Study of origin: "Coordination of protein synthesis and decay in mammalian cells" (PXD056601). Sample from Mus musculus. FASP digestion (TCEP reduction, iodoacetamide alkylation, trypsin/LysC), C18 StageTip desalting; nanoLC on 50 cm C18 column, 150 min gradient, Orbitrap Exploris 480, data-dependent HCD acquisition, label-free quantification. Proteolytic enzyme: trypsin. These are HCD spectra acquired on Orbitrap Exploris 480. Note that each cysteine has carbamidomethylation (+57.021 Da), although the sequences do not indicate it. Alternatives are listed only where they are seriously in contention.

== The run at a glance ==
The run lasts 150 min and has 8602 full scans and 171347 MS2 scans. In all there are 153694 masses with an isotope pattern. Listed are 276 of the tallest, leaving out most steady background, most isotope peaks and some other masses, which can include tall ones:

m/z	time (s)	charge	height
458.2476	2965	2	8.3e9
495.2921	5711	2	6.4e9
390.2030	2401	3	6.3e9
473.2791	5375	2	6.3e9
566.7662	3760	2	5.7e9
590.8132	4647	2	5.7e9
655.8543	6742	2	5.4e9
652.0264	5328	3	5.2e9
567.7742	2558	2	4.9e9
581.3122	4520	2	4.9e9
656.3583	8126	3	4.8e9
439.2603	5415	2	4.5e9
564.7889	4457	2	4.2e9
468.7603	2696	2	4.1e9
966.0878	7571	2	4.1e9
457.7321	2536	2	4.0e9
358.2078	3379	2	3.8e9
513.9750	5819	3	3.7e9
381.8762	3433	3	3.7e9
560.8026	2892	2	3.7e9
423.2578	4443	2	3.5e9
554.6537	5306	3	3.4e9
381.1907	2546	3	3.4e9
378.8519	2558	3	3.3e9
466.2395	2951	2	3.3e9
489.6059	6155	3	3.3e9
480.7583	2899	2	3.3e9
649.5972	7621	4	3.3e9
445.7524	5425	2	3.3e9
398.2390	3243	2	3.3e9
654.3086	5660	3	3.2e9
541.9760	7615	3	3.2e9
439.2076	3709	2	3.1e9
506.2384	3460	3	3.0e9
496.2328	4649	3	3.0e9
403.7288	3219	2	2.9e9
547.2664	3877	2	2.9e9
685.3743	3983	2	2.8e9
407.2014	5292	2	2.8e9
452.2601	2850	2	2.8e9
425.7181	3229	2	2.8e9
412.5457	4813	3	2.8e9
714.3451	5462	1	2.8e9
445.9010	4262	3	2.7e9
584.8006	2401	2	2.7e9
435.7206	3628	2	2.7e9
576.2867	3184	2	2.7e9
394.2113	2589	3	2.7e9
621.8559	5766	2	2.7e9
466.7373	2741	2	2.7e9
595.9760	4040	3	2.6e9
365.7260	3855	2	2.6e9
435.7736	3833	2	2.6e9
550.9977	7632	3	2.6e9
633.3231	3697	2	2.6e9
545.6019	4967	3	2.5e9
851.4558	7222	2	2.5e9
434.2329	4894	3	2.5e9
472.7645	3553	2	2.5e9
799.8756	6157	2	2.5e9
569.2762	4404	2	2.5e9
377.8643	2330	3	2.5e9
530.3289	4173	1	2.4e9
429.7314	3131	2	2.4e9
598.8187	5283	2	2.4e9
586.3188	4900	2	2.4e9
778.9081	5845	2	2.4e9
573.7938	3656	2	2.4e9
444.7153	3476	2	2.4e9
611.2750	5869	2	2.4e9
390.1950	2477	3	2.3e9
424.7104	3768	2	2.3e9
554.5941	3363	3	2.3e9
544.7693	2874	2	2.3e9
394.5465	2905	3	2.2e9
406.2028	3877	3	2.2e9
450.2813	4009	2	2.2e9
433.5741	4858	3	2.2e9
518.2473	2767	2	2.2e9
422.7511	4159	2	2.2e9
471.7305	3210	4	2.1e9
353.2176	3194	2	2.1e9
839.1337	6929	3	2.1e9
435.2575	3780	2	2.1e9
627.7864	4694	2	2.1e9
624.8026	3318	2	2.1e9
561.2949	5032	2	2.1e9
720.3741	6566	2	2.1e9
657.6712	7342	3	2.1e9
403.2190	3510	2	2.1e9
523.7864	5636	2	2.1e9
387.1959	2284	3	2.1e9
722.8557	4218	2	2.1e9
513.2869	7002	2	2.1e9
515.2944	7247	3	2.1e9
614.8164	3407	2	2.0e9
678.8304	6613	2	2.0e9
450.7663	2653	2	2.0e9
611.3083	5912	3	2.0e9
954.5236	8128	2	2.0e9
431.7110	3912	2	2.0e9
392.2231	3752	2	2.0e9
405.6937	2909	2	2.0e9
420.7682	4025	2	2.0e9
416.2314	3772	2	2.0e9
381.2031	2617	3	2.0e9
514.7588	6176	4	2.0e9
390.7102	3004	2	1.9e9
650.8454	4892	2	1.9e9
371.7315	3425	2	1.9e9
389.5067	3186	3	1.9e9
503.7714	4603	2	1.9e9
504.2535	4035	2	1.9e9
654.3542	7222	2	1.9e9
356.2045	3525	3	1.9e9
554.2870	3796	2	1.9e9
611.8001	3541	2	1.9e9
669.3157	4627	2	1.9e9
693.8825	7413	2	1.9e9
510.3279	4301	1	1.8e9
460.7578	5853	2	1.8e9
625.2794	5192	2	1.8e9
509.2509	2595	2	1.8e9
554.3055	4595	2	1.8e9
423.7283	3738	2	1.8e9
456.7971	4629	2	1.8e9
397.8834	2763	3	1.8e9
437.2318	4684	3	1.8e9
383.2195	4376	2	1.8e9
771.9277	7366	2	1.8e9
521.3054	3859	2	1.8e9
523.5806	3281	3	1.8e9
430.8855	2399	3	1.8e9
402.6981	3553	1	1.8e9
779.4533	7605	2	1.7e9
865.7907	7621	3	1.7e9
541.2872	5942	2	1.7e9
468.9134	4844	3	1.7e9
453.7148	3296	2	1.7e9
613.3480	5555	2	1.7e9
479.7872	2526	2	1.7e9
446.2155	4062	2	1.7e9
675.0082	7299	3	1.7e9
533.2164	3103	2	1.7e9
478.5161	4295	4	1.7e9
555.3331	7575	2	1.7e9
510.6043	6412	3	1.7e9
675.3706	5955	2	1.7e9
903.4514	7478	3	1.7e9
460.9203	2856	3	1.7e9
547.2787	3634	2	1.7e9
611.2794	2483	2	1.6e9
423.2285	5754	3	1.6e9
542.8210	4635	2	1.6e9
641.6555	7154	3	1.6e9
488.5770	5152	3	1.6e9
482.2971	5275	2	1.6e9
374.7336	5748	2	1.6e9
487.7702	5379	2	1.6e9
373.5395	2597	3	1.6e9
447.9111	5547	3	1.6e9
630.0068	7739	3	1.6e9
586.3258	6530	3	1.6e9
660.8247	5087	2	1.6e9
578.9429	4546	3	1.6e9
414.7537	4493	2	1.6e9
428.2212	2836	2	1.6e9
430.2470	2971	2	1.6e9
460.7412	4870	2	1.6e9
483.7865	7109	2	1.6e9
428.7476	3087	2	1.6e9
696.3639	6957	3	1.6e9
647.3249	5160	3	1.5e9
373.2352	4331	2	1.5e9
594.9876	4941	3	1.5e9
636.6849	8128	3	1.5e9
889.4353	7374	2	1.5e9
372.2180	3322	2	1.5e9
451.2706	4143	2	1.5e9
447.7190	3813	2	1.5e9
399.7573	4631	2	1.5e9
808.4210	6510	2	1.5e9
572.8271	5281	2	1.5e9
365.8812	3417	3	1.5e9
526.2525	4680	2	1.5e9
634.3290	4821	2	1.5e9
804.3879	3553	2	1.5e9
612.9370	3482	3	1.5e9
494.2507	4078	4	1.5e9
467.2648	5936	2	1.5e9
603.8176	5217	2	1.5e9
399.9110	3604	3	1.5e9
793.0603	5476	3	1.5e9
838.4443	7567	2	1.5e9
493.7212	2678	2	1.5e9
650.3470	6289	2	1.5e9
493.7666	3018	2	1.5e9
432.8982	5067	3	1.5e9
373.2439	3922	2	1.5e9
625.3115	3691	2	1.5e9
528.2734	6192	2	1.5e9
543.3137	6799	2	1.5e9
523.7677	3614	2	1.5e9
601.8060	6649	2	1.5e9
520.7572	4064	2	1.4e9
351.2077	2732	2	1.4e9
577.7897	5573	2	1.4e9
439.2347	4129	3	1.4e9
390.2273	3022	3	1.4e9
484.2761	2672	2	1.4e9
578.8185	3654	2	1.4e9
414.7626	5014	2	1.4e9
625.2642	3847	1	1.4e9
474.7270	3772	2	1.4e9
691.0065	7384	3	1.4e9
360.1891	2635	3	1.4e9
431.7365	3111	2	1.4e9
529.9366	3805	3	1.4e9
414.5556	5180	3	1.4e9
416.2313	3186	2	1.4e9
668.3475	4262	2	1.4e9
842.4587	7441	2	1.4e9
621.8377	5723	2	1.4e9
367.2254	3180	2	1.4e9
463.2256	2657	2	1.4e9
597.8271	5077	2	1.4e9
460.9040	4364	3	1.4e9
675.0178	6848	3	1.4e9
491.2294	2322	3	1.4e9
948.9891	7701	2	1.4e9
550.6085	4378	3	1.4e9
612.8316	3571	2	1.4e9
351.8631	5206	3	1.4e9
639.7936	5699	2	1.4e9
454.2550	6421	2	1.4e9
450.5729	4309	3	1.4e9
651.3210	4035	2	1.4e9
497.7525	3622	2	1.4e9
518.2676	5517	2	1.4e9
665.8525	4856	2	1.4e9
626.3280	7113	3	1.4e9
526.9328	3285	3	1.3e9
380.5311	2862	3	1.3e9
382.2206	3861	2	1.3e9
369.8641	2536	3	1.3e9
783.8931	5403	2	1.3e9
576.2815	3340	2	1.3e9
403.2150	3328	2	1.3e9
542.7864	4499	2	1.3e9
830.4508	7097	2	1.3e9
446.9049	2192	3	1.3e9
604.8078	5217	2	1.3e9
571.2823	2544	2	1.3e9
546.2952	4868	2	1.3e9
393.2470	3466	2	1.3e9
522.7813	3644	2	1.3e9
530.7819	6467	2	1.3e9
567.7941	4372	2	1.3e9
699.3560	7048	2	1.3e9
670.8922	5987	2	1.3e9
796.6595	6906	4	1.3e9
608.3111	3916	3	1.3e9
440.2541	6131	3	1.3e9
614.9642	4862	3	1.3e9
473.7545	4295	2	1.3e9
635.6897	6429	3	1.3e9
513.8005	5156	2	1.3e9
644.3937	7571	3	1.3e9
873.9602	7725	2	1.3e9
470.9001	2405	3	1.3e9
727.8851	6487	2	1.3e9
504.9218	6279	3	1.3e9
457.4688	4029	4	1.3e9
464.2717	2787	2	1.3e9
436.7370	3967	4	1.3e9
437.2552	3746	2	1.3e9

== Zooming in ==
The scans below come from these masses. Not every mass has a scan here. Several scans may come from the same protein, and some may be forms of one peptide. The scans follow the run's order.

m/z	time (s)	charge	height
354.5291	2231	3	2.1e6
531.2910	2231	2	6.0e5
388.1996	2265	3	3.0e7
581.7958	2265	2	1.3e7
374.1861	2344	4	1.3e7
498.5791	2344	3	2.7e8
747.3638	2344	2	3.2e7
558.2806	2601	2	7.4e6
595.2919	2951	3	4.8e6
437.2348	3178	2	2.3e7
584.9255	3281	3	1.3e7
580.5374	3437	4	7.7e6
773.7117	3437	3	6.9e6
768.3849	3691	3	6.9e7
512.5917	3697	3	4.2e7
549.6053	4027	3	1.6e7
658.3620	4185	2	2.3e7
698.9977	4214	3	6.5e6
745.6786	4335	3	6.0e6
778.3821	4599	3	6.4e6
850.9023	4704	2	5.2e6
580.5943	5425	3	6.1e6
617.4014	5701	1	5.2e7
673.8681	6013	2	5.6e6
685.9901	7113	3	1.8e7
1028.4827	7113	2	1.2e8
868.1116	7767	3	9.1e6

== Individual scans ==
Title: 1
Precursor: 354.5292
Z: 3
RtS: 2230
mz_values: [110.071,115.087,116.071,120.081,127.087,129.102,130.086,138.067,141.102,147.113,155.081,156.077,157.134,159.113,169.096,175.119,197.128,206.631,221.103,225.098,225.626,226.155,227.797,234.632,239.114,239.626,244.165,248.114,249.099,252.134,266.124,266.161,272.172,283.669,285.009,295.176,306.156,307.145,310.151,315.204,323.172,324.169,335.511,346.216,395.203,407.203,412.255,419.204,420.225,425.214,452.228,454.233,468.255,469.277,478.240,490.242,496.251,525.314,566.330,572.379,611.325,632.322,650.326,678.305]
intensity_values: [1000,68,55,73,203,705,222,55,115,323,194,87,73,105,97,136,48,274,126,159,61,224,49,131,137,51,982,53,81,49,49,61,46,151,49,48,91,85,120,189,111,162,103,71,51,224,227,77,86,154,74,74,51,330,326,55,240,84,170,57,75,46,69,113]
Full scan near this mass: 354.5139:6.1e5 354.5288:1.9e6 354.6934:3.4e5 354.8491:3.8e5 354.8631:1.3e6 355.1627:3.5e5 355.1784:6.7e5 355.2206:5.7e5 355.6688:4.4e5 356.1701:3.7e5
Peptide matches:
1. SVHTAPGPAPK - 0.99
Source protein: Cordon-bleu protein-like 1 (Cobll1, Q3UMF0)
Assignments: 147.113 y1 | 244.165 y2 | 315.204 y3 | 412.255 y4 | 206.631 y4 2+ | 469.277 y5 | 566.330 y6 | 283.669 y6 2+ | 324.169 b3 | 425.214 b4 | 496.251 b5 | 650.326 b7 | 129.102 y1-H2O | 130.086 y1-NH3 | 226.155 y2-H2O | 169.096 b2-H2O | 306.156 b3-H2O | 407.203 b4-H2O | 478.240 b5-H2O | 239.626 b5-H2O 2+ | 159.113 a2 | 468.255 a5 | 127.087 int(PG-CO) | 155.081 int(PG) | 221.103 int(HT-H2O) | 239.114 int(HT) | 252.134 int(PGP) | 310.151 int(HTA) | 323.172 int(APGP) | 420.225 int(PGPAP) | 110.071 immonium H

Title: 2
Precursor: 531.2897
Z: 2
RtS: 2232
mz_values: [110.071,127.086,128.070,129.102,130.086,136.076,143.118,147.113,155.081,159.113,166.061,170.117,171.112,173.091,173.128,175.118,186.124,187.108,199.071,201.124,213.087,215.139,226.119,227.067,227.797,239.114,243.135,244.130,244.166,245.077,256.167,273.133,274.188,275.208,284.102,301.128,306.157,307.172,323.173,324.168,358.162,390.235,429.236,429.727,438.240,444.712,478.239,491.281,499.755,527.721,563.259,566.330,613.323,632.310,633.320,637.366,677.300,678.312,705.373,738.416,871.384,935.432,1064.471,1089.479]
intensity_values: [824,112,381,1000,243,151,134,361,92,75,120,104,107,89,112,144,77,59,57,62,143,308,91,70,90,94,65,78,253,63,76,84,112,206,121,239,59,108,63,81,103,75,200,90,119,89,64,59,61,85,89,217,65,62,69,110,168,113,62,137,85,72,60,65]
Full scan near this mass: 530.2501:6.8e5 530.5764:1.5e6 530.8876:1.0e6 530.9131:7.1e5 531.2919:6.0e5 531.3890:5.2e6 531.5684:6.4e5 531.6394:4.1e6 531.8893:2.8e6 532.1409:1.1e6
Same neutral mass as scan 1, at another charge and at about the same time. Shared peaks include scan 1's b3, y1, y2 and y6.
Peptide matches:
1. SVHTAPGPAPK - 0.99
Source protein: Cordon-bleu protein-like 1 (Cobll1, Q3UMF0)
Assignments: 147.113 y1 | 244.166 y2 | 566.330 y6 | 637.366 y7 | 738.416 y8 | 438.240 y9 2+ | 187.108 b2 | 324.168 b3 | 129.102 y1-H2O | 130.086 y1-NH3 | 429.236 y9-H2O 2+ | 429.727 y9-NH3 2+ | 306.157 b3-H2O | 478.239 b5-H2O | 632.310 b7-H2O | 159.113 a2 | 226.119 int(APG) | 323.173 int(APGP) | 110.071 immonium H

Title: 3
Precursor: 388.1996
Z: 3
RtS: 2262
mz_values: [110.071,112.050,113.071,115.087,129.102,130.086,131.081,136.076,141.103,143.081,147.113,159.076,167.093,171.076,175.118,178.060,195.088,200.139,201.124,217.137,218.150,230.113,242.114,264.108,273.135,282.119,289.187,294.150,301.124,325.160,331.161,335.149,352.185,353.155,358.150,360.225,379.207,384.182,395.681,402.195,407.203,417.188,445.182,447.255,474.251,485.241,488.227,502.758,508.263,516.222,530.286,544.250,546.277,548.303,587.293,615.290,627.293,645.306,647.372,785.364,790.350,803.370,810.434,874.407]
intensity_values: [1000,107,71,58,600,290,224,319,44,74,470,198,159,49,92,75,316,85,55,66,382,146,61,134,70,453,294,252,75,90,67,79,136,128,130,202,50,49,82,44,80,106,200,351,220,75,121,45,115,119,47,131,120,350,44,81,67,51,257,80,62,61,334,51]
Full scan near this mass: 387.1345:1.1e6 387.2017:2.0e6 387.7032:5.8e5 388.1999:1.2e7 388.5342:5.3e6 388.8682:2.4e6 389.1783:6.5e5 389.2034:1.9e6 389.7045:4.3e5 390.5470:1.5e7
Peptide matches:
1. ASGHYVTSAAAK - 0.99
Source protein: Cordon-bleu protein-like 1 (Cobll1, Q3UMF0)
Assignments: 147.113 y1 | 218.150 y2 | 289.187 y3 | 360.225 y4 | 447.255 y5 | 548.303 y6 | 647.372 y7 | 810.434 y8 | 474.251 y9 2+ | 502.758 y10 2+ | 546.277 y11 2+ | 159.076 b2 | 353.155 b4 | 516.222 b5 | 615.290 b6 | 803.370 b8 | 874.407 b9 | 129.102 y1-H2O | 130.086 y1-NH3 | 200.139 y2-H2O | 201.124 y2-NH3 | 530.286 y6-H2O | 335.149 b4-H2O | 785.364 b8-H2O | 131.081 a2 | 325.160 a4 | 488.227 a5 | 587.293 a6 | 115.087 int(AA-CO) | 143.081 int(AA) | 167.093 int(GH-CO) | 195.088 int(GH) | 230.113 int(SAA) | 264.108 int(SGH-H2O) | 282.119 int(SGH) | 331.161 int(TSAA) | 358.150 int(GHY) | 445.182 int(SGHY) | 110.071 immonium H | 136.076 immonium Y

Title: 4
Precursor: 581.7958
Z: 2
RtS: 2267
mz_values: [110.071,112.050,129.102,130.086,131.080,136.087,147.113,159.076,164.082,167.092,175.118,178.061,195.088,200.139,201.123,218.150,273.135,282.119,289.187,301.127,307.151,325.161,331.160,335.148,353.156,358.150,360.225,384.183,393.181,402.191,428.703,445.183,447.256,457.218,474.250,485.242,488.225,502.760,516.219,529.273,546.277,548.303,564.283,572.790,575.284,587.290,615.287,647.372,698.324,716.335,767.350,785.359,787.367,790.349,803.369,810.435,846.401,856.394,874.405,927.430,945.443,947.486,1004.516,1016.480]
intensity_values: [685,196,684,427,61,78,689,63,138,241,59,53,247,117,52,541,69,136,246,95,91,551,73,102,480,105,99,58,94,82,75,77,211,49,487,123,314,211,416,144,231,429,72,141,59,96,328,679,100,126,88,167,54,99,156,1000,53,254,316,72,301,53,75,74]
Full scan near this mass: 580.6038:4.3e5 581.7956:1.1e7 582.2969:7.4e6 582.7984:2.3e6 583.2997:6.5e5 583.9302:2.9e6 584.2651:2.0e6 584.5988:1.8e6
Same neutral mass as scan 3, at another charge and at about the same time. Shared peaks include scan 3's y4, y5, y6, y7, y8, y9 2+, y10 2+ and y11 2+.
Peptide matches:
1. ASGHYVTSAAAK - 0.99
Source protein: Cordon-bleu protein-like 1 (Cobll1, Q3UMF0)
Assignments: 147.113 y1 | 218.150 y2 | 289.187 y3 | 360.225 y4 | 447.256 y5 | 548.303 y6 | 647.372 y7 | 810.435 y8 | 947.486 y9 | 474.250 y9 2+ | 1004.516 y10 | 502.760 y10 2+ | 546.277 y11 2+ | 159.076 b2 | 353.156 b4 | 516.219 b5 | 615.287 b6 | 716.335 b7 | 803.369 b8 | 402.191 b8 2+ | 874.405 b9 | 945.443 b10 | 1016.480 b11 | 129.102 y1-H2O | 130.086 y1-NH3 | 200.139 y2-H2O | 201.123 y2-NH3 | 335.148 b4-H2O | 698.324 b7-H2O | 785.359 b8-H2O | 393.181 b8-H2O 2+ | 856.394 b9-H2O | 428.703 b9-H2O 2+ | 927.430 b10-H2O | 131.080 a2 | 325.161 a4 | 488.225 a5 | 587.290 a6 | 572.790 parent-H2O 2+ | 167.092 int(GH-CO) | 195.088 int(GH) | 273.135 int(HY-CO) | 282.119 int(SGH) | 301.127 int(HY) | 331.160 int(TSAA) | 358.150 int(GHY) | 445.183 int(SGHY) | 457.218 int(GHYV) | 110.071 immonium H

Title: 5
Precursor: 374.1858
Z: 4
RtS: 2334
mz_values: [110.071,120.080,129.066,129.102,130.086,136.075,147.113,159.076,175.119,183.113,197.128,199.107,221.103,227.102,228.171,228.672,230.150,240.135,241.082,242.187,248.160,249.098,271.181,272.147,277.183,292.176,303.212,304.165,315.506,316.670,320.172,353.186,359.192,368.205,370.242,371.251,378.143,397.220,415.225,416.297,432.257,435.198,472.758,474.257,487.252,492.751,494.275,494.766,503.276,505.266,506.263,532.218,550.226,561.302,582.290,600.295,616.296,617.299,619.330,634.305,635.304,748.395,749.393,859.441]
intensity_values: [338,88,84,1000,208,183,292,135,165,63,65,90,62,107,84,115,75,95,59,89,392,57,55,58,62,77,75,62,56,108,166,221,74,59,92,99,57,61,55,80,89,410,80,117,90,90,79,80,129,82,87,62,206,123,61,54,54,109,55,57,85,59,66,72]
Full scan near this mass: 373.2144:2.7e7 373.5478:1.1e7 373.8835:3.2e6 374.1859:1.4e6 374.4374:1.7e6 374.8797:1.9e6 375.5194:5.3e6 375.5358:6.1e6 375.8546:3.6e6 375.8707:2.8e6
Peptide matches:
1. RYDDPEVQKDTK - 0.99
Source protein: Stress-70 protein, mitochondrial (Hspa9, P38647)
Assignments: 147.113 y1 | 248.160 y2 | 472.758 y8 2+ | 315.506 y8 3+ | 320.172 b2 | 435.198 b3 | 550.226 b4 | 129.102 y1-H2O | 130.086 y1-NH3 | 230.150 y2-H2O | 474.257 y4-NH3 | 415.225 y7-H2O 2+ | 532.218 b4-H2O | 292.176 a2 | 136.075 immonium Y

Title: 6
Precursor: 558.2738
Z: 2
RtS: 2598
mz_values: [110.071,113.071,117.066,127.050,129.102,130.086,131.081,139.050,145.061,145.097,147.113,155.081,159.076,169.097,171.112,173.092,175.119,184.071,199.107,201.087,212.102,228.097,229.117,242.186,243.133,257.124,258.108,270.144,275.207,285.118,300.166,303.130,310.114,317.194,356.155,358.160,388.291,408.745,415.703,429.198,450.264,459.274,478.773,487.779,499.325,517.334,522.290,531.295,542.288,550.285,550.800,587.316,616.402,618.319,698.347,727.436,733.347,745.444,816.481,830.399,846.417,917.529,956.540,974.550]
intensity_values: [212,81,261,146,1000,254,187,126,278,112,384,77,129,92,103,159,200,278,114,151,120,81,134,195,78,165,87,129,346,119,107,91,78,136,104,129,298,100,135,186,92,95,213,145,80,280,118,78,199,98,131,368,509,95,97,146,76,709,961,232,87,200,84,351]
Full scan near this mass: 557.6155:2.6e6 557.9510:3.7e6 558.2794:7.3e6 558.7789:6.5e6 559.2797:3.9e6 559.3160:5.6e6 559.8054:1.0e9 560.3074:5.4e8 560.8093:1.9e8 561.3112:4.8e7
Peptide matches:
1. TPAMQPAGSAGK - 0.90
Source protein: Cordon-bleu protein-like 1 (Cobll1, Q3UMF0)
Assignments: 147.113 y1 | 587.316 y7 | 846.417 y9 | 199.107 b2 | 270.144 b3 | 129.102 y1-H2O | 130.086 y1-NH3 | 698.347 y8-NH3 | 171.112 a2

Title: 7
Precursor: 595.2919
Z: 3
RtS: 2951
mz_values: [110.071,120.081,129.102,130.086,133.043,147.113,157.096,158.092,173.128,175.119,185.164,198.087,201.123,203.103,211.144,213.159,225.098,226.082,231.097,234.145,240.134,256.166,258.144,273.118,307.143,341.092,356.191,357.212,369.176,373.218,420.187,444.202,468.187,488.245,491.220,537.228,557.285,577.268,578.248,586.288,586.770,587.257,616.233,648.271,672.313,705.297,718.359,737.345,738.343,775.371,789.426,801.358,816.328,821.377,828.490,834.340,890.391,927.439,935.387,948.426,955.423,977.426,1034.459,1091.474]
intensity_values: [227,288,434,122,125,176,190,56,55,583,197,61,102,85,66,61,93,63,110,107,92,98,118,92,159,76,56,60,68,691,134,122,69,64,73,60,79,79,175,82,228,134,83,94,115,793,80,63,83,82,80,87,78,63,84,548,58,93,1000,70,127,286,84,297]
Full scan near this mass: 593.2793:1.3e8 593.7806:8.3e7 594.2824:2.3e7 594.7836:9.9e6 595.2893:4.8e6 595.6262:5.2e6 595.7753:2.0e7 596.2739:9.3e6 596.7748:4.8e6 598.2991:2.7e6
Peptide matches:
1. ESCQISHNPDIVKEK - 0.60
2. RQDIKSDGFSIETCK - 0.15
More than one peptide fits the precursor and some of the fragments.
Source protein: Cordon-bleu protein-like 1 (Cobll1, Q3UMF0), if the peptide is right
Assignments (best match): 147.113 y1 | 828.490 y7 | 705.297 b6 | 129.102 y1-H2O | 130.086 y1-NH3 | 258.144 y2-H2O | 357.212 y6-H2O 2+ | 110.071 immonium H | 133.043 immonium C(cam)

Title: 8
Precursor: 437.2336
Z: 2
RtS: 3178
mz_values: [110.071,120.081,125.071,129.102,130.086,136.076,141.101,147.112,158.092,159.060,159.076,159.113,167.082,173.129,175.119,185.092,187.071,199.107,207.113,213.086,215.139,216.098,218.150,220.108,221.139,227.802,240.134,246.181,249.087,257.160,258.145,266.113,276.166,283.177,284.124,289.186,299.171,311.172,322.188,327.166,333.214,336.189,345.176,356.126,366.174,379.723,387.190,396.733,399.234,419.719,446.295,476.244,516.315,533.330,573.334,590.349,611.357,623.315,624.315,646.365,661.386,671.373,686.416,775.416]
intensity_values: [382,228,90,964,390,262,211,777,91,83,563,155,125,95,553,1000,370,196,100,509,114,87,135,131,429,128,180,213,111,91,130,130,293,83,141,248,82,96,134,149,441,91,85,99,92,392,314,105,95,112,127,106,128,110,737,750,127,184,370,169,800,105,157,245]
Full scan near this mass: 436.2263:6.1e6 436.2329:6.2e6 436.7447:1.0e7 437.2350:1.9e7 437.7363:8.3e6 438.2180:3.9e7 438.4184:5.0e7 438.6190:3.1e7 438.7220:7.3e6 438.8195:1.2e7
Peptide matches:
1. DPAGSISVK - 0.90
Source protein: Cordon-bleu protein-like 1 (Cobll1, Q3UMF0)
Assignments: 147.112 y1 | 246.181 y2 | 333.214 y3 | 446.295 y4 | 533.330 y5 | 590.349 y6 | 661.386 y7 | 379.723 y8 2+ | 213.086 b2 | 284.124 b3 | 129.102 y1-H2O | 130.086 y1-NH3 | 215.139 y4-NH3 2+ | 322.188 y7-H2O 2+ | 266.113 b3-H2O | 185.092 a2 | 216.098 int(AGS) | 240.134 int(GSI-H2O) | 258.145 int(GSI) | 345.176 int(GSIS)
Further peaks fit a co-eluting peptide: DALGAGVAAK, 2+, precursor 436.75. Ions: 187.071 b2 | 218.150 y2 | 289.186 y3 | 516.315 y6 | 573.334 y7 | 686.416 y8

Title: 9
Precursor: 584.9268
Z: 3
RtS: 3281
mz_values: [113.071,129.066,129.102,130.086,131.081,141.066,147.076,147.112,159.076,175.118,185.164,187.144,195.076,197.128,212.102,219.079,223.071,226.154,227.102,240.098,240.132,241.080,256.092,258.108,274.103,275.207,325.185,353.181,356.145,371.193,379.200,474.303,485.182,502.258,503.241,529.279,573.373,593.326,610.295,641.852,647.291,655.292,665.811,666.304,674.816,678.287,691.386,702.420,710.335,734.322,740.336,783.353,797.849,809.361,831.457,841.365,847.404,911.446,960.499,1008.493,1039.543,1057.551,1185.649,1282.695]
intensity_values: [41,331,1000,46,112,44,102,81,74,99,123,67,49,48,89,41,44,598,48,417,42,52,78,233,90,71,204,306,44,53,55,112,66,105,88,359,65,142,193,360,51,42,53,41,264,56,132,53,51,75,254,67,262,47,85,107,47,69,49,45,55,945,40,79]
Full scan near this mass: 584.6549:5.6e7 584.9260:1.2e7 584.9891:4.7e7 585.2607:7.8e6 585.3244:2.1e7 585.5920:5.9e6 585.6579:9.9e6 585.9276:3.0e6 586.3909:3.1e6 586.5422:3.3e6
Peptide matches:
1. ASDMETDRLSGSPACR - 0.99
Source protein: Cordon-bleu protein-like 1 (Cobll1, Q3UMF0)
Assignments: 175.118 y1 | 503.241 y4 | 647.291 y6 | 734.322 y7 | 847.404 y8 | 502.258 y9 2+ | 610.295 y11 2+ | 674.816 y12 2+ | 740.336 y13 2+ | 797.849 y14 2+ | 841.365 y15 2+ | 159.076 b2 | 274.103 b3 | 665.811 y12-H2O 2+ | 666.304 y12-NH3 2+ | 141.066 b2-H2O | 256.092 b3-H2O | 131.081 a2
Further peaks fit a co-eluting peptide: EQIVPKPEEEVAQKK, 3+, precursor 584.65. Ions: 147.112 y1 | 258.108 b2 | 275.207 y2 | 371.193 b3 | 474.303 y4 | 573.373 y5 | 831.457 y7 | 960.499 y8 | 1057.551 y9 | 1185.649 y10 | 1282.695 y11

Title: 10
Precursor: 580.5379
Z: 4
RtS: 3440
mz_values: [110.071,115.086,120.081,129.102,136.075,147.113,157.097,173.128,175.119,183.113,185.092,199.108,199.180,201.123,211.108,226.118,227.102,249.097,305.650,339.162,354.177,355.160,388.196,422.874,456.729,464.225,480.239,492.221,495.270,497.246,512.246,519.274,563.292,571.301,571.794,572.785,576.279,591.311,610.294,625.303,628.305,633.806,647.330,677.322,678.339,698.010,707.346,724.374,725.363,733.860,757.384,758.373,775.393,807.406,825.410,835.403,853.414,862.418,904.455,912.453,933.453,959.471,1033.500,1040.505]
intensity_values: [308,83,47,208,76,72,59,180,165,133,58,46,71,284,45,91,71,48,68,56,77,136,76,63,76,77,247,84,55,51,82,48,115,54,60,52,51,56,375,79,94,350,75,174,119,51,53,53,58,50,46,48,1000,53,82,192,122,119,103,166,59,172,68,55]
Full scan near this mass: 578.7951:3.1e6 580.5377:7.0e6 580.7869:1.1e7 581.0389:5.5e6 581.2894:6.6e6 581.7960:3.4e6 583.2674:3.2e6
Peptide matches:
1. EVQRDPQLSPEQHPSSLSER - 0.99
Source protein: Cordon-bleu protein-like 1 (Cobll1, Q3UMF0)
Assignments: 175.119 y1 | 591.311 y5 | 678.339 y6 | 775.393 y7 | 388.196 y7 2+ | 912.453 y8 | 456.729 y8 2+ | 1040.505 y9 | 633.806 y11 2+ | 422.874 y11 3+ | 677.322 y12 2+ | 733.860 y13 2+ | 628.305 b5 | 725.363 b6 | 853.414 b7 | 757.384 y7-H2O | 758.373 y7-NH3 | 512.246 y9-NH3 2+ | 211.108 b2-H2O | 339.162 b3-H2O | 495.270 b4-H2O | 610.294 b5-H2O | 305.650 b5-H2O 2+ | 707.346 b6-H2O | 354.177 b6-H2O 2+ | 835.403 b7-H2O | 201.123 a2 | 576.279 parent-NH3 4+ | 157.097 int(SP-CO) | 185.092 int(SP) | 199.108 int(PE-CO) | 226.118 int(PQ) | 227.102 int(PE) | 355.160 int(PEQ) | 492.221 int(PEQH) | 497.246 int(QRDP) | 110.071 immonium H

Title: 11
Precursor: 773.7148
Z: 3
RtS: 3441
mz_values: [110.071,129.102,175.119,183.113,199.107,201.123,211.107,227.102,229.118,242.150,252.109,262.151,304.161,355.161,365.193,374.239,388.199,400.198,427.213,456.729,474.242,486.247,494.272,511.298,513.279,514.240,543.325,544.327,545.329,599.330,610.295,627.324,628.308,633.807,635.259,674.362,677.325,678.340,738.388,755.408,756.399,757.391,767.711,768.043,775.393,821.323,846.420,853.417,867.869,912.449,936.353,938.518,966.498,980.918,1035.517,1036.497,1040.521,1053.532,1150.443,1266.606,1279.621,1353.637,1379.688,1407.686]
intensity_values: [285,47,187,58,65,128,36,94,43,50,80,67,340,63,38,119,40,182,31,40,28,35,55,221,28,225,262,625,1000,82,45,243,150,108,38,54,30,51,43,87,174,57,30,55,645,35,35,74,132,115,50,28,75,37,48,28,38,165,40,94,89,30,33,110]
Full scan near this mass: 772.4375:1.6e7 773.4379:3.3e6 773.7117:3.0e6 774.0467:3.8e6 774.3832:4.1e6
The same neutral mass as scan 10, in a different charge state and at about the same time. Recurring here: scan 10's y1, y6, y7, y7 2+, y8, y8 2+, y11 2+ and y12 2+.
Peptide matches:
1. EVQRDPQLSPEQHPSSLSER - 0.99
Source protein: Cordon-bleu protein-like 1 (Cobll1, Q3UMF0)
Assignments: 175.119 y1 | 304.161 y2 | 678.340 y6 | 775.393 y7 | 388.199 y7 2+ | 912.449 y8 | 456.729 y8 2+ | 1266.606 y11 | 633.807 y11 2+ | 1353.637 y12 | 677.325 y12 2+ | 846.420 y15 2+ | 229.118 b2 | 513.279 b4 | 628.308 b5 | 853.417 b7 | 427.213 b7 2+ | 966.498 b8 | 1053.532 b9 | 1279.621 b11 | 1407.686 b12 | 211.107 b2-H2O | 610.295 b5-H2O | 1035.517 b9-H2O | 1036.497 b9-NH3 | 201.123 a2 | 1379.688 a12 | 767.711 parent-H2O 3+ | 768.043 parent-NH3 3+ | 199.107 int(PE-CO) | 227.102 int(PE) | 242.150 int(QL) | 355.161 int(PEQ) | 110.071 immonium H

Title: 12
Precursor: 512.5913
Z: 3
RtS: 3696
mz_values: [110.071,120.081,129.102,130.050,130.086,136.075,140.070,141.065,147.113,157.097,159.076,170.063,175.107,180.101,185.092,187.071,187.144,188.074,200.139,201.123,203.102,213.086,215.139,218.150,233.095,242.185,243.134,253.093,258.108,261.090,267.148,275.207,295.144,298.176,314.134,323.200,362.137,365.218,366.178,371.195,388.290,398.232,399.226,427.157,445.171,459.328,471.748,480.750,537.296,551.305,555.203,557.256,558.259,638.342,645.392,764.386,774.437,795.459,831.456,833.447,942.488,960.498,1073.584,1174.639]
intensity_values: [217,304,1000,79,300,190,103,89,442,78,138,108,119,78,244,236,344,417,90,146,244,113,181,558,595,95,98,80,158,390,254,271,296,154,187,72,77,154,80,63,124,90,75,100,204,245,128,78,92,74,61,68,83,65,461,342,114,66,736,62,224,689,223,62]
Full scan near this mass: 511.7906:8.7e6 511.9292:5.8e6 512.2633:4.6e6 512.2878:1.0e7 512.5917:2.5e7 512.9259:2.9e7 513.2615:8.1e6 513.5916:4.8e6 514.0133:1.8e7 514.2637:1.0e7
Peptide matches:
1. METTIEGEGEALKK - 0.99
Source protein: Cordon-bleu protein-like 1 (Cobll1, Q3UMF0)
Assignments: 147.113 y1 | 275.207 y2 | 388.290 y3 | 459.328 y4 | 645.392 y6 | 323.200 y6 2+ | 774.437 y7 | 831.456 y8 | 960.498 y9 | 480.750 y9 2+ | 1073.584 y10 | 537.296 y10 2+ | 1174.639 y11 | 638.342 y12 2+ | 261.090 b2 | 362.137 b3 | 129.102 y1-H2O | 130.086 y1-NH3 | 942.488 y9-H2O | 471.748 y9-H2O 2+ | 445.171 b4-H2O | 558.259 b5-H2O | 233.095 a2 | 159.076 int(EG-CO) | 175.107 int(TT-CO) | 185.092 int(TT-H2O) | 187.071 int(EG) | 187.144 int(TI-CO) | 203.102 int(TT) | 215.139 int(TI) | 242.185 int(LK) | 243.134 int(IE) | 258.108 int(GEA) | 371.195 int(GEAL)

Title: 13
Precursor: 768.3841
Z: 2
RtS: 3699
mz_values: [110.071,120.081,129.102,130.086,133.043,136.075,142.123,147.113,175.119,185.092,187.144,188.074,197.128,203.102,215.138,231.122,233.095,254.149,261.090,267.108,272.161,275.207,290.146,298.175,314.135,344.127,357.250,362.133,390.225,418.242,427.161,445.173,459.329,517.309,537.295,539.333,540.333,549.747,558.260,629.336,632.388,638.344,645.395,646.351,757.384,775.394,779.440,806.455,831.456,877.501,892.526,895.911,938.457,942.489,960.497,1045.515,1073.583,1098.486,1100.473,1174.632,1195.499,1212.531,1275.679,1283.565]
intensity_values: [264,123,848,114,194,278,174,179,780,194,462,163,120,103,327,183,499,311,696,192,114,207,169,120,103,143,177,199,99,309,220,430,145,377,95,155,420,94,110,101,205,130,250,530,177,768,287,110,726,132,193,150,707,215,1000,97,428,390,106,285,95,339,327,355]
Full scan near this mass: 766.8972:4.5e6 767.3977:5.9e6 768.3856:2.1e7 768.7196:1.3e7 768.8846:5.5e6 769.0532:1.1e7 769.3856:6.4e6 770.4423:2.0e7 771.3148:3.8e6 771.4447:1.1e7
Same neutral mass as scan 12, at another charge and at about the same time. The peaks in common include scan 12's y4, y6, y8, y9, y10, y10 2+, y11 and y12 2+.
Peptide matches:
1. METTIEGEGEALKK - 0.99
Source protein: Cordon-bleu protein-like 1 (Cobll1, Q3UMF0)
Assignments: 147.113 y1 | 275.207 y2 | 459.329 y4 | 645.395 y6 | 831.456 y8 | 960.497 y9 | 1073.583 y10 | 537.295 y10 2+ | 1174.632 y11 | 1275.679 y12 | 638.344 y12 2+ | 261.090 b2 | 362.133 b3 | 129.102 y1-H2O | 130.086 y1-NH3 | 942.489 y9-H2O | 629.336 y12-H2O 2+ | 344.127 b3-H2O | 445.173 b4-H2O | 558.260 b5-H2O | 233.095 a2
Further peaks fit a co-eluting peptide: LTGIKHELQANCYEEVKDR, 3+, precursor 768.39. Ions: 175.119 y1 | 215.138 b2 | 272.161 b3 | 290.146 y2 | 418.242 y3 | 517.309 y4 | 646.351 y5 | 775.394 y6 | 779.440 b7 | 892.526 b8 | 938.457 y7 | 1098.486 y8 | 1212.531 y9 | 1283.565 y10

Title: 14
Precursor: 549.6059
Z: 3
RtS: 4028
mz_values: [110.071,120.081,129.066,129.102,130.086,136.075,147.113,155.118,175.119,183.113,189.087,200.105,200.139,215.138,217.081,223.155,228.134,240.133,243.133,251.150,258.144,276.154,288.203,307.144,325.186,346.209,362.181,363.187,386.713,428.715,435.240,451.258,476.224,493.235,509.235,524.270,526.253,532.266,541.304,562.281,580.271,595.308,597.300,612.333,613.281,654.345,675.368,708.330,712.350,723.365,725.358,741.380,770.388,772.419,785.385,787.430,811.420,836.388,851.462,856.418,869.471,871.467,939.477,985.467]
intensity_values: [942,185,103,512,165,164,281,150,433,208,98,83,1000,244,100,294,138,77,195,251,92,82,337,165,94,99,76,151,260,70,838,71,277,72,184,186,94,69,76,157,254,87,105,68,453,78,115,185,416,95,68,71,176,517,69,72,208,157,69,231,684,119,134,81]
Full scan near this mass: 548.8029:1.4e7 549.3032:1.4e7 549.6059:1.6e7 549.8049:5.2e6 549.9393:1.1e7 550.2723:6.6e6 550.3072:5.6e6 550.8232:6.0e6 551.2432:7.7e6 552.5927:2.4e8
Peptide matches:
1. HLEEAQQVVHWDR - 0.99
Source protein: Matrix remodeling-associated protein 8 (Mxra8, Q9DBV4)
Assignments: 175.119 y1 | 476.224 y3 | 613.281 y4 | 307.144 y4 2+ | 712.350 y5 | 811.420 y6 | 939.477 y7 | 251.150 b2 | 509.235 b4 | 580.271 b5 | 708.330 b6 | 836.388 b7 | 362.181 b3-H2O | 223.155 a2 | 110.071 immonium H
Further peaks fit a co-eluting peptide: NLPPLTDAQK, 2+, precursor 548.80. Ions: 147.113 y1 | 228.134 b2 | 325.186 b3 | 346.209 y3 | 562.281 y5 | 675.368 y6 | 772.419 y7 | 869.471 y8

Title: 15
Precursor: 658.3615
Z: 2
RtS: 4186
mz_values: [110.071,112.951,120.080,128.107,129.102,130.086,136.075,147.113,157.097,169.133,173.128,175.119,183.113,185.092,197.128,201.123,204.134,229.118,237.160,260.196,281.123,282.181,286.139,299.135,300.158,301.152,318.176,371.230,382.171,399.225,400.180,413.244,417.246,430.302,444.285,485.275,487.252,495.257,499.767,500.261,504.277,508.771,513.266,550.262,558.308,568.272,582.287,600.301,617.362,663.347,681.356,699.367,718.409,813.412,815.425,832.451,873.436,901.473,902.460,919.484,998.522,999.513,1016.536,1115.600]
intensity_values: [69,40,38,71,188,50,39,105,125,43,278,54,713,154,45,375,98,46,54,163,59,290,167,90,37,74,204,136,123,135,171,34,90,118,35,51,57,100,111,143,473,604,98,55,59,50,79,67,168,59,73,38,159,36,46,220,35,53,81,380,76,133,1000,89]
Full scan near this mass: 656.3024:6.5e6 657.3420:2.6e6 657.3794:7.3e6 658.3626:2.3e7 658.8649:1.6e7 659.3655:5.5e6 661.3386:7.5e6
Peptide matches:
1. VTVPSNTISVNGK - 0.99
Source protein: Cordon-bleu protein-like 1 (Cobll1, Q3UMF0)
Assignments: 147.113 y1 | 204.134 y2 | 318.176 y3 | 417.246 y4 | 504.277 y5 | 617.362 y6 | 718.409 y7 | 832.451 y8 | 919.484 y9 | 1016.536 y10 | 508.771 y10 2+ | 1115.600 y11 | 558.308 y11 2+ | 201.123 b2 | 699.367 b7 | 129.102 y1-H2O | 130.086 y1-NH3 | 301.152 y3-NH3 | 487.252 y5-NH3 | 815.425 y8-NH3 | 901.473 y9-H2O | 902.460 y9-NH3 | 998.522 y10-H2O | 999.513 y10-NH3 | 499.767 y10-H2O 2+ | 500.261 y10-NH3 2+ | 183.113 b2-H2O | 282.181 b3-H2O | 681.356 b7-H2O | 173.128 a2 | 157.097 int(PS-CO) | 169.133 int(VP-CO) | 185.092 int(PS) | 197.128 int(VP) | 281.123 int(PSN-H2O) | 299.135 int(PSN) | 400.180 int(PSNT) | 513.266 int(PSNTI) | 600.301 int(PSNTIS)

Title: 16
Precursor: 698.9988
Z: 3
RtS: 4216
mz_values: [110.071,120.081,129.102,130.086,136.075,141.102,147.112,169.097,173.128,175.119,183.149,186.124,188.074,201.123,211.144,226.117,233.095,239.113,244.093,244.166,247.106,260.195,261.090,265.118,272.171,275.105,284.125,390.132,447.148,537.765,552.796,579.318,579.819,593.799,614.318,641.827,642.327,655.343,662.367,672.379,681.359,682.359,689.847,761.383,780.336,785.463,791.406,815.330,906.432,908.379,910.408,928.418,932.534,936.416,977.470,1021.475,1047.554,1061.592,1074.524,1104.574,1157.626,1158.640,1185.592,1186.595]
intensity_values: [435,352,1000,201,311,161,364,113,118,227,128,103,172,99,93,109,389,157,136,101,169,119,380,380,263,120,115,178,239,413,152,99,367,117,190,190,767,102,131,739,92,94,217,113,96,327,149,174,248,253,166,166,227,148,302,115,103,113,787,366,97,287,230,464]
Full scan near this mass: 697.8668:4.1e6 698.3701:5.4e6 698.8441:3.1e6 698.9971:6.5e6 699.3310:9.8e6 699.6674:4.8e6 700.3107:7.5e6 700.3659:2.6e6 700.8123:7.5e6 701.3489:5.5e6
Peptide matches:
1. MEEFKDQLPADECNKLK - 0.99
Source protein: Stress-70 protein, mitochondrial (Hspa9, P38647)
Assignments: 147.112 y1 | 260.195 y2 | 662.367 y5 | 791.406 y6 | 906.432 y7 | 977.470 y8 | 1074.524 y9 | 537.765 y9 2+ | 261.090 b2 | 390.132 b3 | 908.379 b7 | 129.102 y1-H2O | 130.086 y1-NH3 | 233.095 a2 | 284.125 int(PAD) | 120.081 immonium F

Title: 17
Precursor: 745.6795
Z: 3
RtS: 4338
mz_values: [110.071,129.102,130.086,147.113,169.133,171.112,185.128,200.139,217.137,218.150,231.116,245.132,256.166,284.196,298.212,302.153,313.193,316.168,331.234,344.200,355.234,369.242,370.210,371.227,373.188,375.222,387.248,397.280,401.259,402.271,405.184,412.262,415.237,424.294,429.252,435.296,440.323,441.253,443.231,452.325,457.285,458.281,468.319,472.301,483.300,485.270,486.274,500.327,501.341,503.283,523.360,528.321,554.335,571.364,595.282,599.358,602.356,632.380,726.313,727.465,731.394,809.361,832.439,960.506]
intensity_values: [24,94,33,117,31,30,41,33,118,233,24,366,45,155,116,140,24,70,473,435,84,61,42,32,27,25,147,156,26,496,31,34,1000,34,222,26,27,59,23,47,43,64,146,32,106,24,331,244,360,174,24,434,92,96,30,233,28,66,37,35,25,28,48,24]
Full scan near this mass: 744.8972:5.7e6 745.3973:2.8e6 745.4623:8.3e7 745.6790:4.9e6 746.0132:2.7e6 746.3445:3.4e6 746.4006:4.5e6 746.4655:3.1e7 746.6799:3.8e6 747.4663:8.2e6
Peptide matches:
1. HTIENMTETSMQTEVPATSK - 0.90
Source protein: Cordon-bleu protein-like 1 (Cobll1, Q3UMF0)
Assignments: 147.113 y1 | 503.283 y5 | 602.356 y6 | 731.394 y7 | 832.439 y8 | 960.506 y9 | 595.282 b5 | 726.313 b6 | 129.102 y1-H2O | 130.086 y1-NH3 | 485.270 y5-H2O | 809.361 b7-H2O | 405.184 b7-H2O 2+ | 110.071 immonium H

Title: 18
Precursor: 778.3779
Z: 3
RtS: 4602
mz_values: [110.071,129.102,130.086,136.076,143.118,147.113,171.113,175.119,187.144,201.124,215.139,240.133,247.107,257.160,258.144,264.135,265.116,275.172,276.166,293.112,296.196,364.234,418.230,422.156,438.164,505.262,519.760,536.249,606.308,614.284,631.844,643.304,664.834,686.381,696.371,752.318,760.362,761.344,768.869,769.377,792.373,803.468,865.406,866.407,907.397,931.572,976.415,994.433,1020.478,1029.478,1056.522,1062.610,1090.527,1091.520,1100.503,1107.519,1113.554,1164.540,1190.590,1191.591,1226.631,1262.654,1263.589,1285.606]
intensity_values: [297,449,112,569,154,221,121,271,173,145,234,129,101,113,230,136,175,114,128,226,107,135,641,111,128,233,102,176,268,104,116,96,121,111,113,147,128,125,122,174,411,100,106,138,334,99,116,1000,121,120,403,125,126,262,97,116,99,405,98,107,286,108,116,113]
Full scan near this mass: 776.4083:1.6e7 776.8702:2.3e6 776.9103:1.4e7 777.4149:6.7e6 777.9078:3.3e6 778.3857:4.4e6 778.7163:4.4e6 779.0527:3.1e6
Peptide matches:
1. ITVEKDPDSALGISDGETSPSSK - 0.90
Source protein: Cordon-bleu protein-like 1 (Cobll1, Q3UMF0)
Assignments: 147.113 y1 | 418.230 y4 | 505.262 y5 | 606.308 y6 | 792.373 y8 | 907.397 y9 | 994.433 y10 | 1107.519 y11 | 1164.540 y12 | 215.139 b2 | 1056.522 b10 | 1226.631 b12 | 129.102 y1-H2O | 130.086 y1-NH3 | 976.415 y10-H2O | 296.196 b3-H2O | 519.760 b10-H2O 2+ | 187.144 a2 | 143.118 int(LG-CO) | 171.113 int(LG) | 201.124 int(TV) | 240.133 int(EK-H2O) | 258.144 int(EK)

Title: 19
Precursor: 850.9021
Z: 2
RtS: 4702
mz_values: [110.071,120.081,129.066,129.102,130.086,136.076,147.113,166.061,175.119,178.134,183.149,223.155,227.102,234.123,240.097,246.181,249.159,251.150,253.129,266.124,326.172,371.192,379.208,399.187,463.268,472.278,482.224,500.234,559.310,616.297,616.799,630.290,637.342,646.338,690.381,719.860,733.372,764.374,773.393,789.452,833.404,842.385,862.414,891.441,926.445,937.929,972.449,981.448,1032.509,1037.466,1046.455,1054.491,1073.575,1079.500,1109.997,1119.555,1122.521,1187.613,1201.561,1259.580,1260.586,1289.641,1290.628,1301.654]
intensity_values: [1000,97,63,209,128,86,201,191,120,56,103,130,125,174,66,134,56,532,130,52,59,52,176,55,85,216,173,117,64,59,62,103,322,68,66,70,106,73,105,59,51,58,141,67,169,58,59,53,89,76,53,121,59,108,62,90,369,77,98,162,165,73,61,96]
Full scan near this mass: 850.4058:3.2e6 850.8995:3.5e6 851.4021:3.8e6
Peptide matches:
1. [Gln->pyro-Glu]-QSSLTFQSSDPEHVR - 0.90
Source protein: Cordon-bleu protein-like 1 (Cobll1, Q3UMF0)
Assignments: 175.119 y1 | 637.342 y5 | 1054.491 y9 | 1201.561 y10 | 399.187 b4 | 500.234 b5 | 1037.466 y9-NH3 | 482.224 b5-H2O | 371.192 a4 | 842.385 parent-NH3 2+ | 110.071 immonium H | 120.081 immonium F

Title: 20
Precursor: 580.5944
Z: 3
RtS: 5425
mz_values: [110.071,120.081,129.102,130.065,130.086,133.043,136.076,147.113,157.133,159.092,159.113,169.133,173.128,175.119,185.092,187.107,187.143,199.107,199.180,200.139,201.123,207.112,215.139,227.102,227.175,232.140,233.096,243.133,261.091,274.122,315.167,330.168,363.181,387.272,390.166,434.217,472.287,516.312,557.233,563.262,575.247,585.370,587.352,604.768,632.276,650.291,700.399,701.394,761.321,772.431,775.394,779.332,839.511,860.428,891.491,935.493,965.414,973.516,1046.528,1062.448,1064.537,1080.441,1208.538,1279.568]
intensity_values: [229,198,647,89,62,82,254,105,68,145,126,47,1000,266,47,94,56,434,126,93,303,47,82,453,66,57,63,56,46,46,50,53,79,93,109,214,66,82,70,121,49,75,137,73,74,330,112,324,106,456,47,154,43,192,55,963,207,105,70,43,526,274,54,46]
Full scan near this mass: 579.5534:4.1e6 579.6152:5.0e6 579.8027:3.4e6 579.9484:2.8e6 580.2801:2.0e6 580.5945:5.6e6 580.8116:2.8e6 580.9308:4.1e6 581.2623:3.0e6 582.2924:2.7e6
Peptide matches:
1. SLEMAKDWESEAMGR - 0.99
Source protein: Cordon-bleu protein-like 1 (Cobll1, Q3UMF0)
Assignments: 175.119 y1 | 232.140 y2 | 363.181 y3 | 434.217 y4 | 563.262 y5 | 650.291 y6 | 779.332 y7 | 390.166 y7 2+ | 965.414 y8 | 1080.441 y9 | 1208.538 y10 | 604.768 y10 2+ | 1279.568 y11 | 201.123 b2 | 330.168 b3 | 632.276 y6-H2O | 761.321 y7-H2O | 173.128 a2 | 315.167 int(AKD) | 159.092 immonium W

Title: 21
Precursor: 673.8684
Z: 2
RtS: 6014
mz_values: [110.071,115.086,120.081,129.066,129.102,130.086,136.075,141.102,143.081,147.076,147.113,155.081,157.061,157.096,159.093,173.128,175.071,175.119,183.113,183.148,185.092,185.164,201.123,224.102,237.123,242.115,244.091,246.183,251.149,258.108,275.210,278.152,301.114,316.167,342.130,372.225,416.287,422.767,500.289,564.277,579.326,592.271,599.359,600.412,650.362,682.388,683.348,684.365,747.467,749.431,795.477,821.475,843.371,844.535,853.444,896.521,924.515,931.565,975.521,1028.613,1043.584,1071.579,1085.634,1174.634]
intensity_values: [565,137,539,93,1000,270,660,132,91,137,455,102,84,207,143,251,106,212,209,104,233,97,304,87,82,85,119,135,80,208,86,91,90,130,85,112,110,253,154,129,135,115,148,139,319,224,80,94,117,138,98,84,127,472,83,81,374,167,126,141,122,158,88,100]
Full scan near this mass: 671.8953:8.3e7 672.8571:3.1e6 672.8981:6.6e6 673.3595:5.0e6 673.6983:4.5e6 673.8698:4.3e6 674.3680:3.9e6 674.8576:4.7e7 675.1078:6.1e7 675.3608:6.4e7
Peptide matches:
1. SSSGPSPFALAVVK - 0.99
Source protein: Cordon-bleu protein-like 1 (Cobll1, Q3UMF0)
Assignments: 147.113 y1 | 246.183 y2 | 416.287 y4 | 600.412 y6 | 747.467 y7 | 844.535 y8 | 422.767 y8 2+ | 931.565 y9 | 1028.613 y10 | 1085.634 y11 | 175.071 b2 | 129.102 y1-H2O | 130.086 y1-NH3 | 157.061 b2-H2O | 244.091 b3-H2O | 301.114 b4-H2O | 147.076 a2 | 224.102 int(SGP-H2O) | 242.115 int(SGP) | 316.167 int(PFA) | 500.289 int(PFALA) | 599.359 int(PFALAV) | 120.081 immonium F

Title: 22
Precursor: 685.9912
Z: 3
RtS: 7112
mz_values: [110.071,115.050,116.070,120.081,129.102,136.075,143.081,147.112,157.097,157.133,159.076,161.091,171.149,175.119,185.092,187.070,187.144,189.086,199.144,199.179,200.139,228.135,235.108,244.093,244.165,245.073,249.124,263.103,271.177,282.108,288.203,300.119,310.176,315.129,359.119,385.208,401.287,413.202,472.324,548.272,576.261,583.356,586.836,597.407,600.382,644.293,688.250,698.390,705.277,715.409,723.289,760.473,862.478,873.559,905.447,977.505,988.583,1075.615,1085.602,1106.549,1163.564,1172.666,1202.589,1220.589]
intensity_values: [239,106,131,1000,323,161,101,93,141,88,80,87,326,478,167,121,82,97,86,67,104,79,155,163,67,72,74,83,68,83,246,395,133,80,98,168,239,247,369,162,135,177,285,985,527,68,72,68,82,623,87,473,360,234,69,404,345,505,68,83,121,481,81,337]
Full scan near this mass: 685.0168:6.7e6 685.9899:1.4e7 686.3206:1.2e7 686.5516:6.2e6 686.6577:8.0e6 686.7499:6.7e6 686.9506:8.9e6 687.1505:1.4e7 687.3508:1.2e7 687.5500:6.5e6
Peptide matches:
1. STNGDTFLGGEDFDQALLR - 0.99
Source protein: Stress-70 protein, mitochondrial (Hspa9, P38647)
Assignments: 175.119 y1 | 288.203 y2 | 401.287 y3 | 472.324 y4 | 600.382 y5 | 715.409 y6 | 862.478 y7 | 977.505 y8 | 1106.549 y9 | 1163.564 y10 | 1220.589 y11 | 189.086 b2 | 723.289 b7 | 271.177 y2-NH3 | 583.356 y5-NH3 | 1202.589 y11-H2O | 705.277 b7-H2O | 161.091 a2 | 115.050 int(GG) | 159.076 int(GE-CO) | 187.070 int(GE) | 228.135 int(LGG) | 235.108 int(DF-CO) | 244.093 int(DQ) | 249.124 int(TF) | 263.103 int(DF) | 315.129 int(DQA) | 359.119 int(GGED) | 120.081 immonium F
Further peaks fit a co-eluting peptide: VVPSDLYPLVLR, 2+, precursor 685.90. Ions: 199.144 b2 | 597.407 y5 | 760.473 y6 | 873.559 y7 | 988.583 y8 | 1075.615 y9 | 1172.666 y10

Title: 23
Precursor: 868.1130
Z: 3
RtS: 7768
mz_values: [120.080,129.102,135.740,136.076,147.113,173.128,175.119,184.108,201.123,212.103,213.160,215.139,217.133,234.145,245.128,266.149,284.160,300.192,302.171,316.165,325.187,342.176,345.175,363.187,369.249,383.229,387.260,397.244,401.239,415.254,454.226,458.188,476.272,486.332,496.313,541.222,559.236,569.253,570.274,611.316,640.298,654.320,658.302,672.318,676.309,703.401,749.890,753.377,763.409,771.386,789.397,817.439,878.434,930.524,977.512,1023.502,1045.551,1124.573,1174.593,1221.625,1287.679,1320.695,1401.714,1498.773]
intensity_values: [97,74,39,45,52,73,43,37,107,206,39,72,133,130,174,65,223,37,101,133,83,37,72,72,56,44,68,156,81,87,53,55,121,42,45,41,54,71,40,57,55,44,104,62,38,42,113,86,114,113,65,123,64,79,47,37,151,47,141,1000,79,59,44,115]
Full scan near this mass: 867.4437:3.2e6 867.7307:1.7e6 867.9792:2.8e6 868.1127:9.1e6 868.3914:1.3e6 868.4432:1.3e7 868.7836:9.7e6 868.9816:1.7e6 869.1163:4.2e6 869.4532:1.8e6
Peptide matches:
1. VTTDTGTIPFAPNLEDINNILESK - 0.99
Source protein: Cordon-bleu protein-like 1 (Cobll1, Q3UMF0)
Assignments: 147.113 y1 | 234.145 y2 | 363.187 y3 | 476.272 y4 | 703.401 y6 | 817.439 y7 | 930.524 y8 | 1045.551 y9 | 1174.593 y10 | 1287.679 y11 | 1401.714 y12 | 1498.773 y13 | 749.890 y13 2+ | 201.123 b2 | 302.171 b3 | 676.309 b7 | 789.397 b8 | 129.102 y1-H2O | 345.175 y3-H2O | 284.160 b3-H2O | 658.302 b7-H2O | 771.386 b8-H2O | 173.128 a2 | 316.165 int(PFA) | 325.187 int(PNL) | 342.176 int(INN) | 454.226 int(PNLE) | 569.253 int(PNLED) | 120.080 immonium F
Further peaks fit a co-eluting peptide: LTSLVPFVDAFQLER, 2+, precursor 867.98. Ions: 175.119 y1 | 215.139 b2 | 415.254 b4 | 763.409 y6 | 878.434 y7 | 1124.573 y9 | 1221.625 y10 | 1320.695 y11

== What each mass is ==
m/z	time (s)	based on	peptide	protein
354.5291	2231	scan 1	SVHTAPGPAPK	Cobll1
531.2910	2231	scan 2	SVHTAPGPAPK	Cobll1
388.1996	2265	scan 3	ASGHYVTSAAAK	Cobll1
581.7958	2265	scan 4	ASGHYVTSAAAK	Cobll1
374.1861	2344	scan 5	RYDDPEVQKDTK	Hspa9
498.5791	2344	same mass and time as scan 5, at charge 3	RYDDPEVQKDTK	Hspa9
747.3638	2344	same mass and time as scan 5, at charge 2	RYDDPEVQKDTK	Hspa9
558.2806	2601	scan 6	TPAMQPAGSAGK	Cobll1
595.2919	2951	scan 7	ESCQISHNPDIVKEK (uncertain)	Cobll1, if the peptide is right
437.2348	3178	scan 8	DPAGSISVK	Cobll1
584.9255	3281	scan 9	ASDMETDRLSGSPACR	Cobll1
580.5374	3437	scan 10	EVQRDPQLSPEQHPSSLSER	Cobll1
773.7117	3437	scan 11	EVQRDPQLSPEQHPSSLSER	Cobll1
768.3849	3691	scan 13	METTIEGEGEALKK	Cobll1
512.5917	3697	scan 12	METTIEGEGEALKK	Cobll1
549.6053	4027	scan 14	HLEEAQQVVHWDR	Mxra8
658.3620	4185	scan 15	VTVPSNTISVNGK	Cobll1
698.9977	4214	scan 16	MEEFKDQLPADECNKLK	Hspa9
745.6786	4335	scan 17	HTIENMTETSMQTEVPATSK	Cobll1
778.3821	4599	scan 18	ITVEKDPDSALGISDGETSPSSK	Cobll1
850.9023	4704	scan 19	[Gln->pyro-Glu]-QSSLTFQSSDPEHVR	Cobll1
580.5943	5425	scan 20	SLEMAKDWESEAMGR	Cobll1
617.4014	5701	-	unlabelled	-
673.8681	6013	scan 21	SSSGPSPFALAVVK	Cobll1
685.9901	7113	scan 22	STNGDTFLGGEDFDQALLR	Hspa9
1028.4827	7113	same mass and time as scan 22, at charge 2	STNGDTFLGGEDFDQALLR	Hspa9
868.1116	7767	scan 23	VTTDTGTIPFAPNLEDINNILESK	Cobll1

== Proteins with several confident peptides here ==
- Scans 1, 2, 3, 4, 6, 8, 9, 10, 11, 12, 13, 15, 17, 18, 19, 20, 21 and 23: 14 peptides of Cordon-bleu protein-like 1 (Cobll1, Q3UMF0). These scans cover residues 16-27, 512-520, 533-555, 622-651, 824-838, 851-870, 911-934, 957-979, 985-1004, 1126-1139, 1213-1227 and 1246-1258 of its 1273 residues. Scan 7 may belong here too.
- Scans 5, 16 and 22: 3 peptides of Stress-70 protein, mitochondrial (Hspa9, P38647). These scans cover residues 127-138, 266-284 and 596-612 of its 679 residues.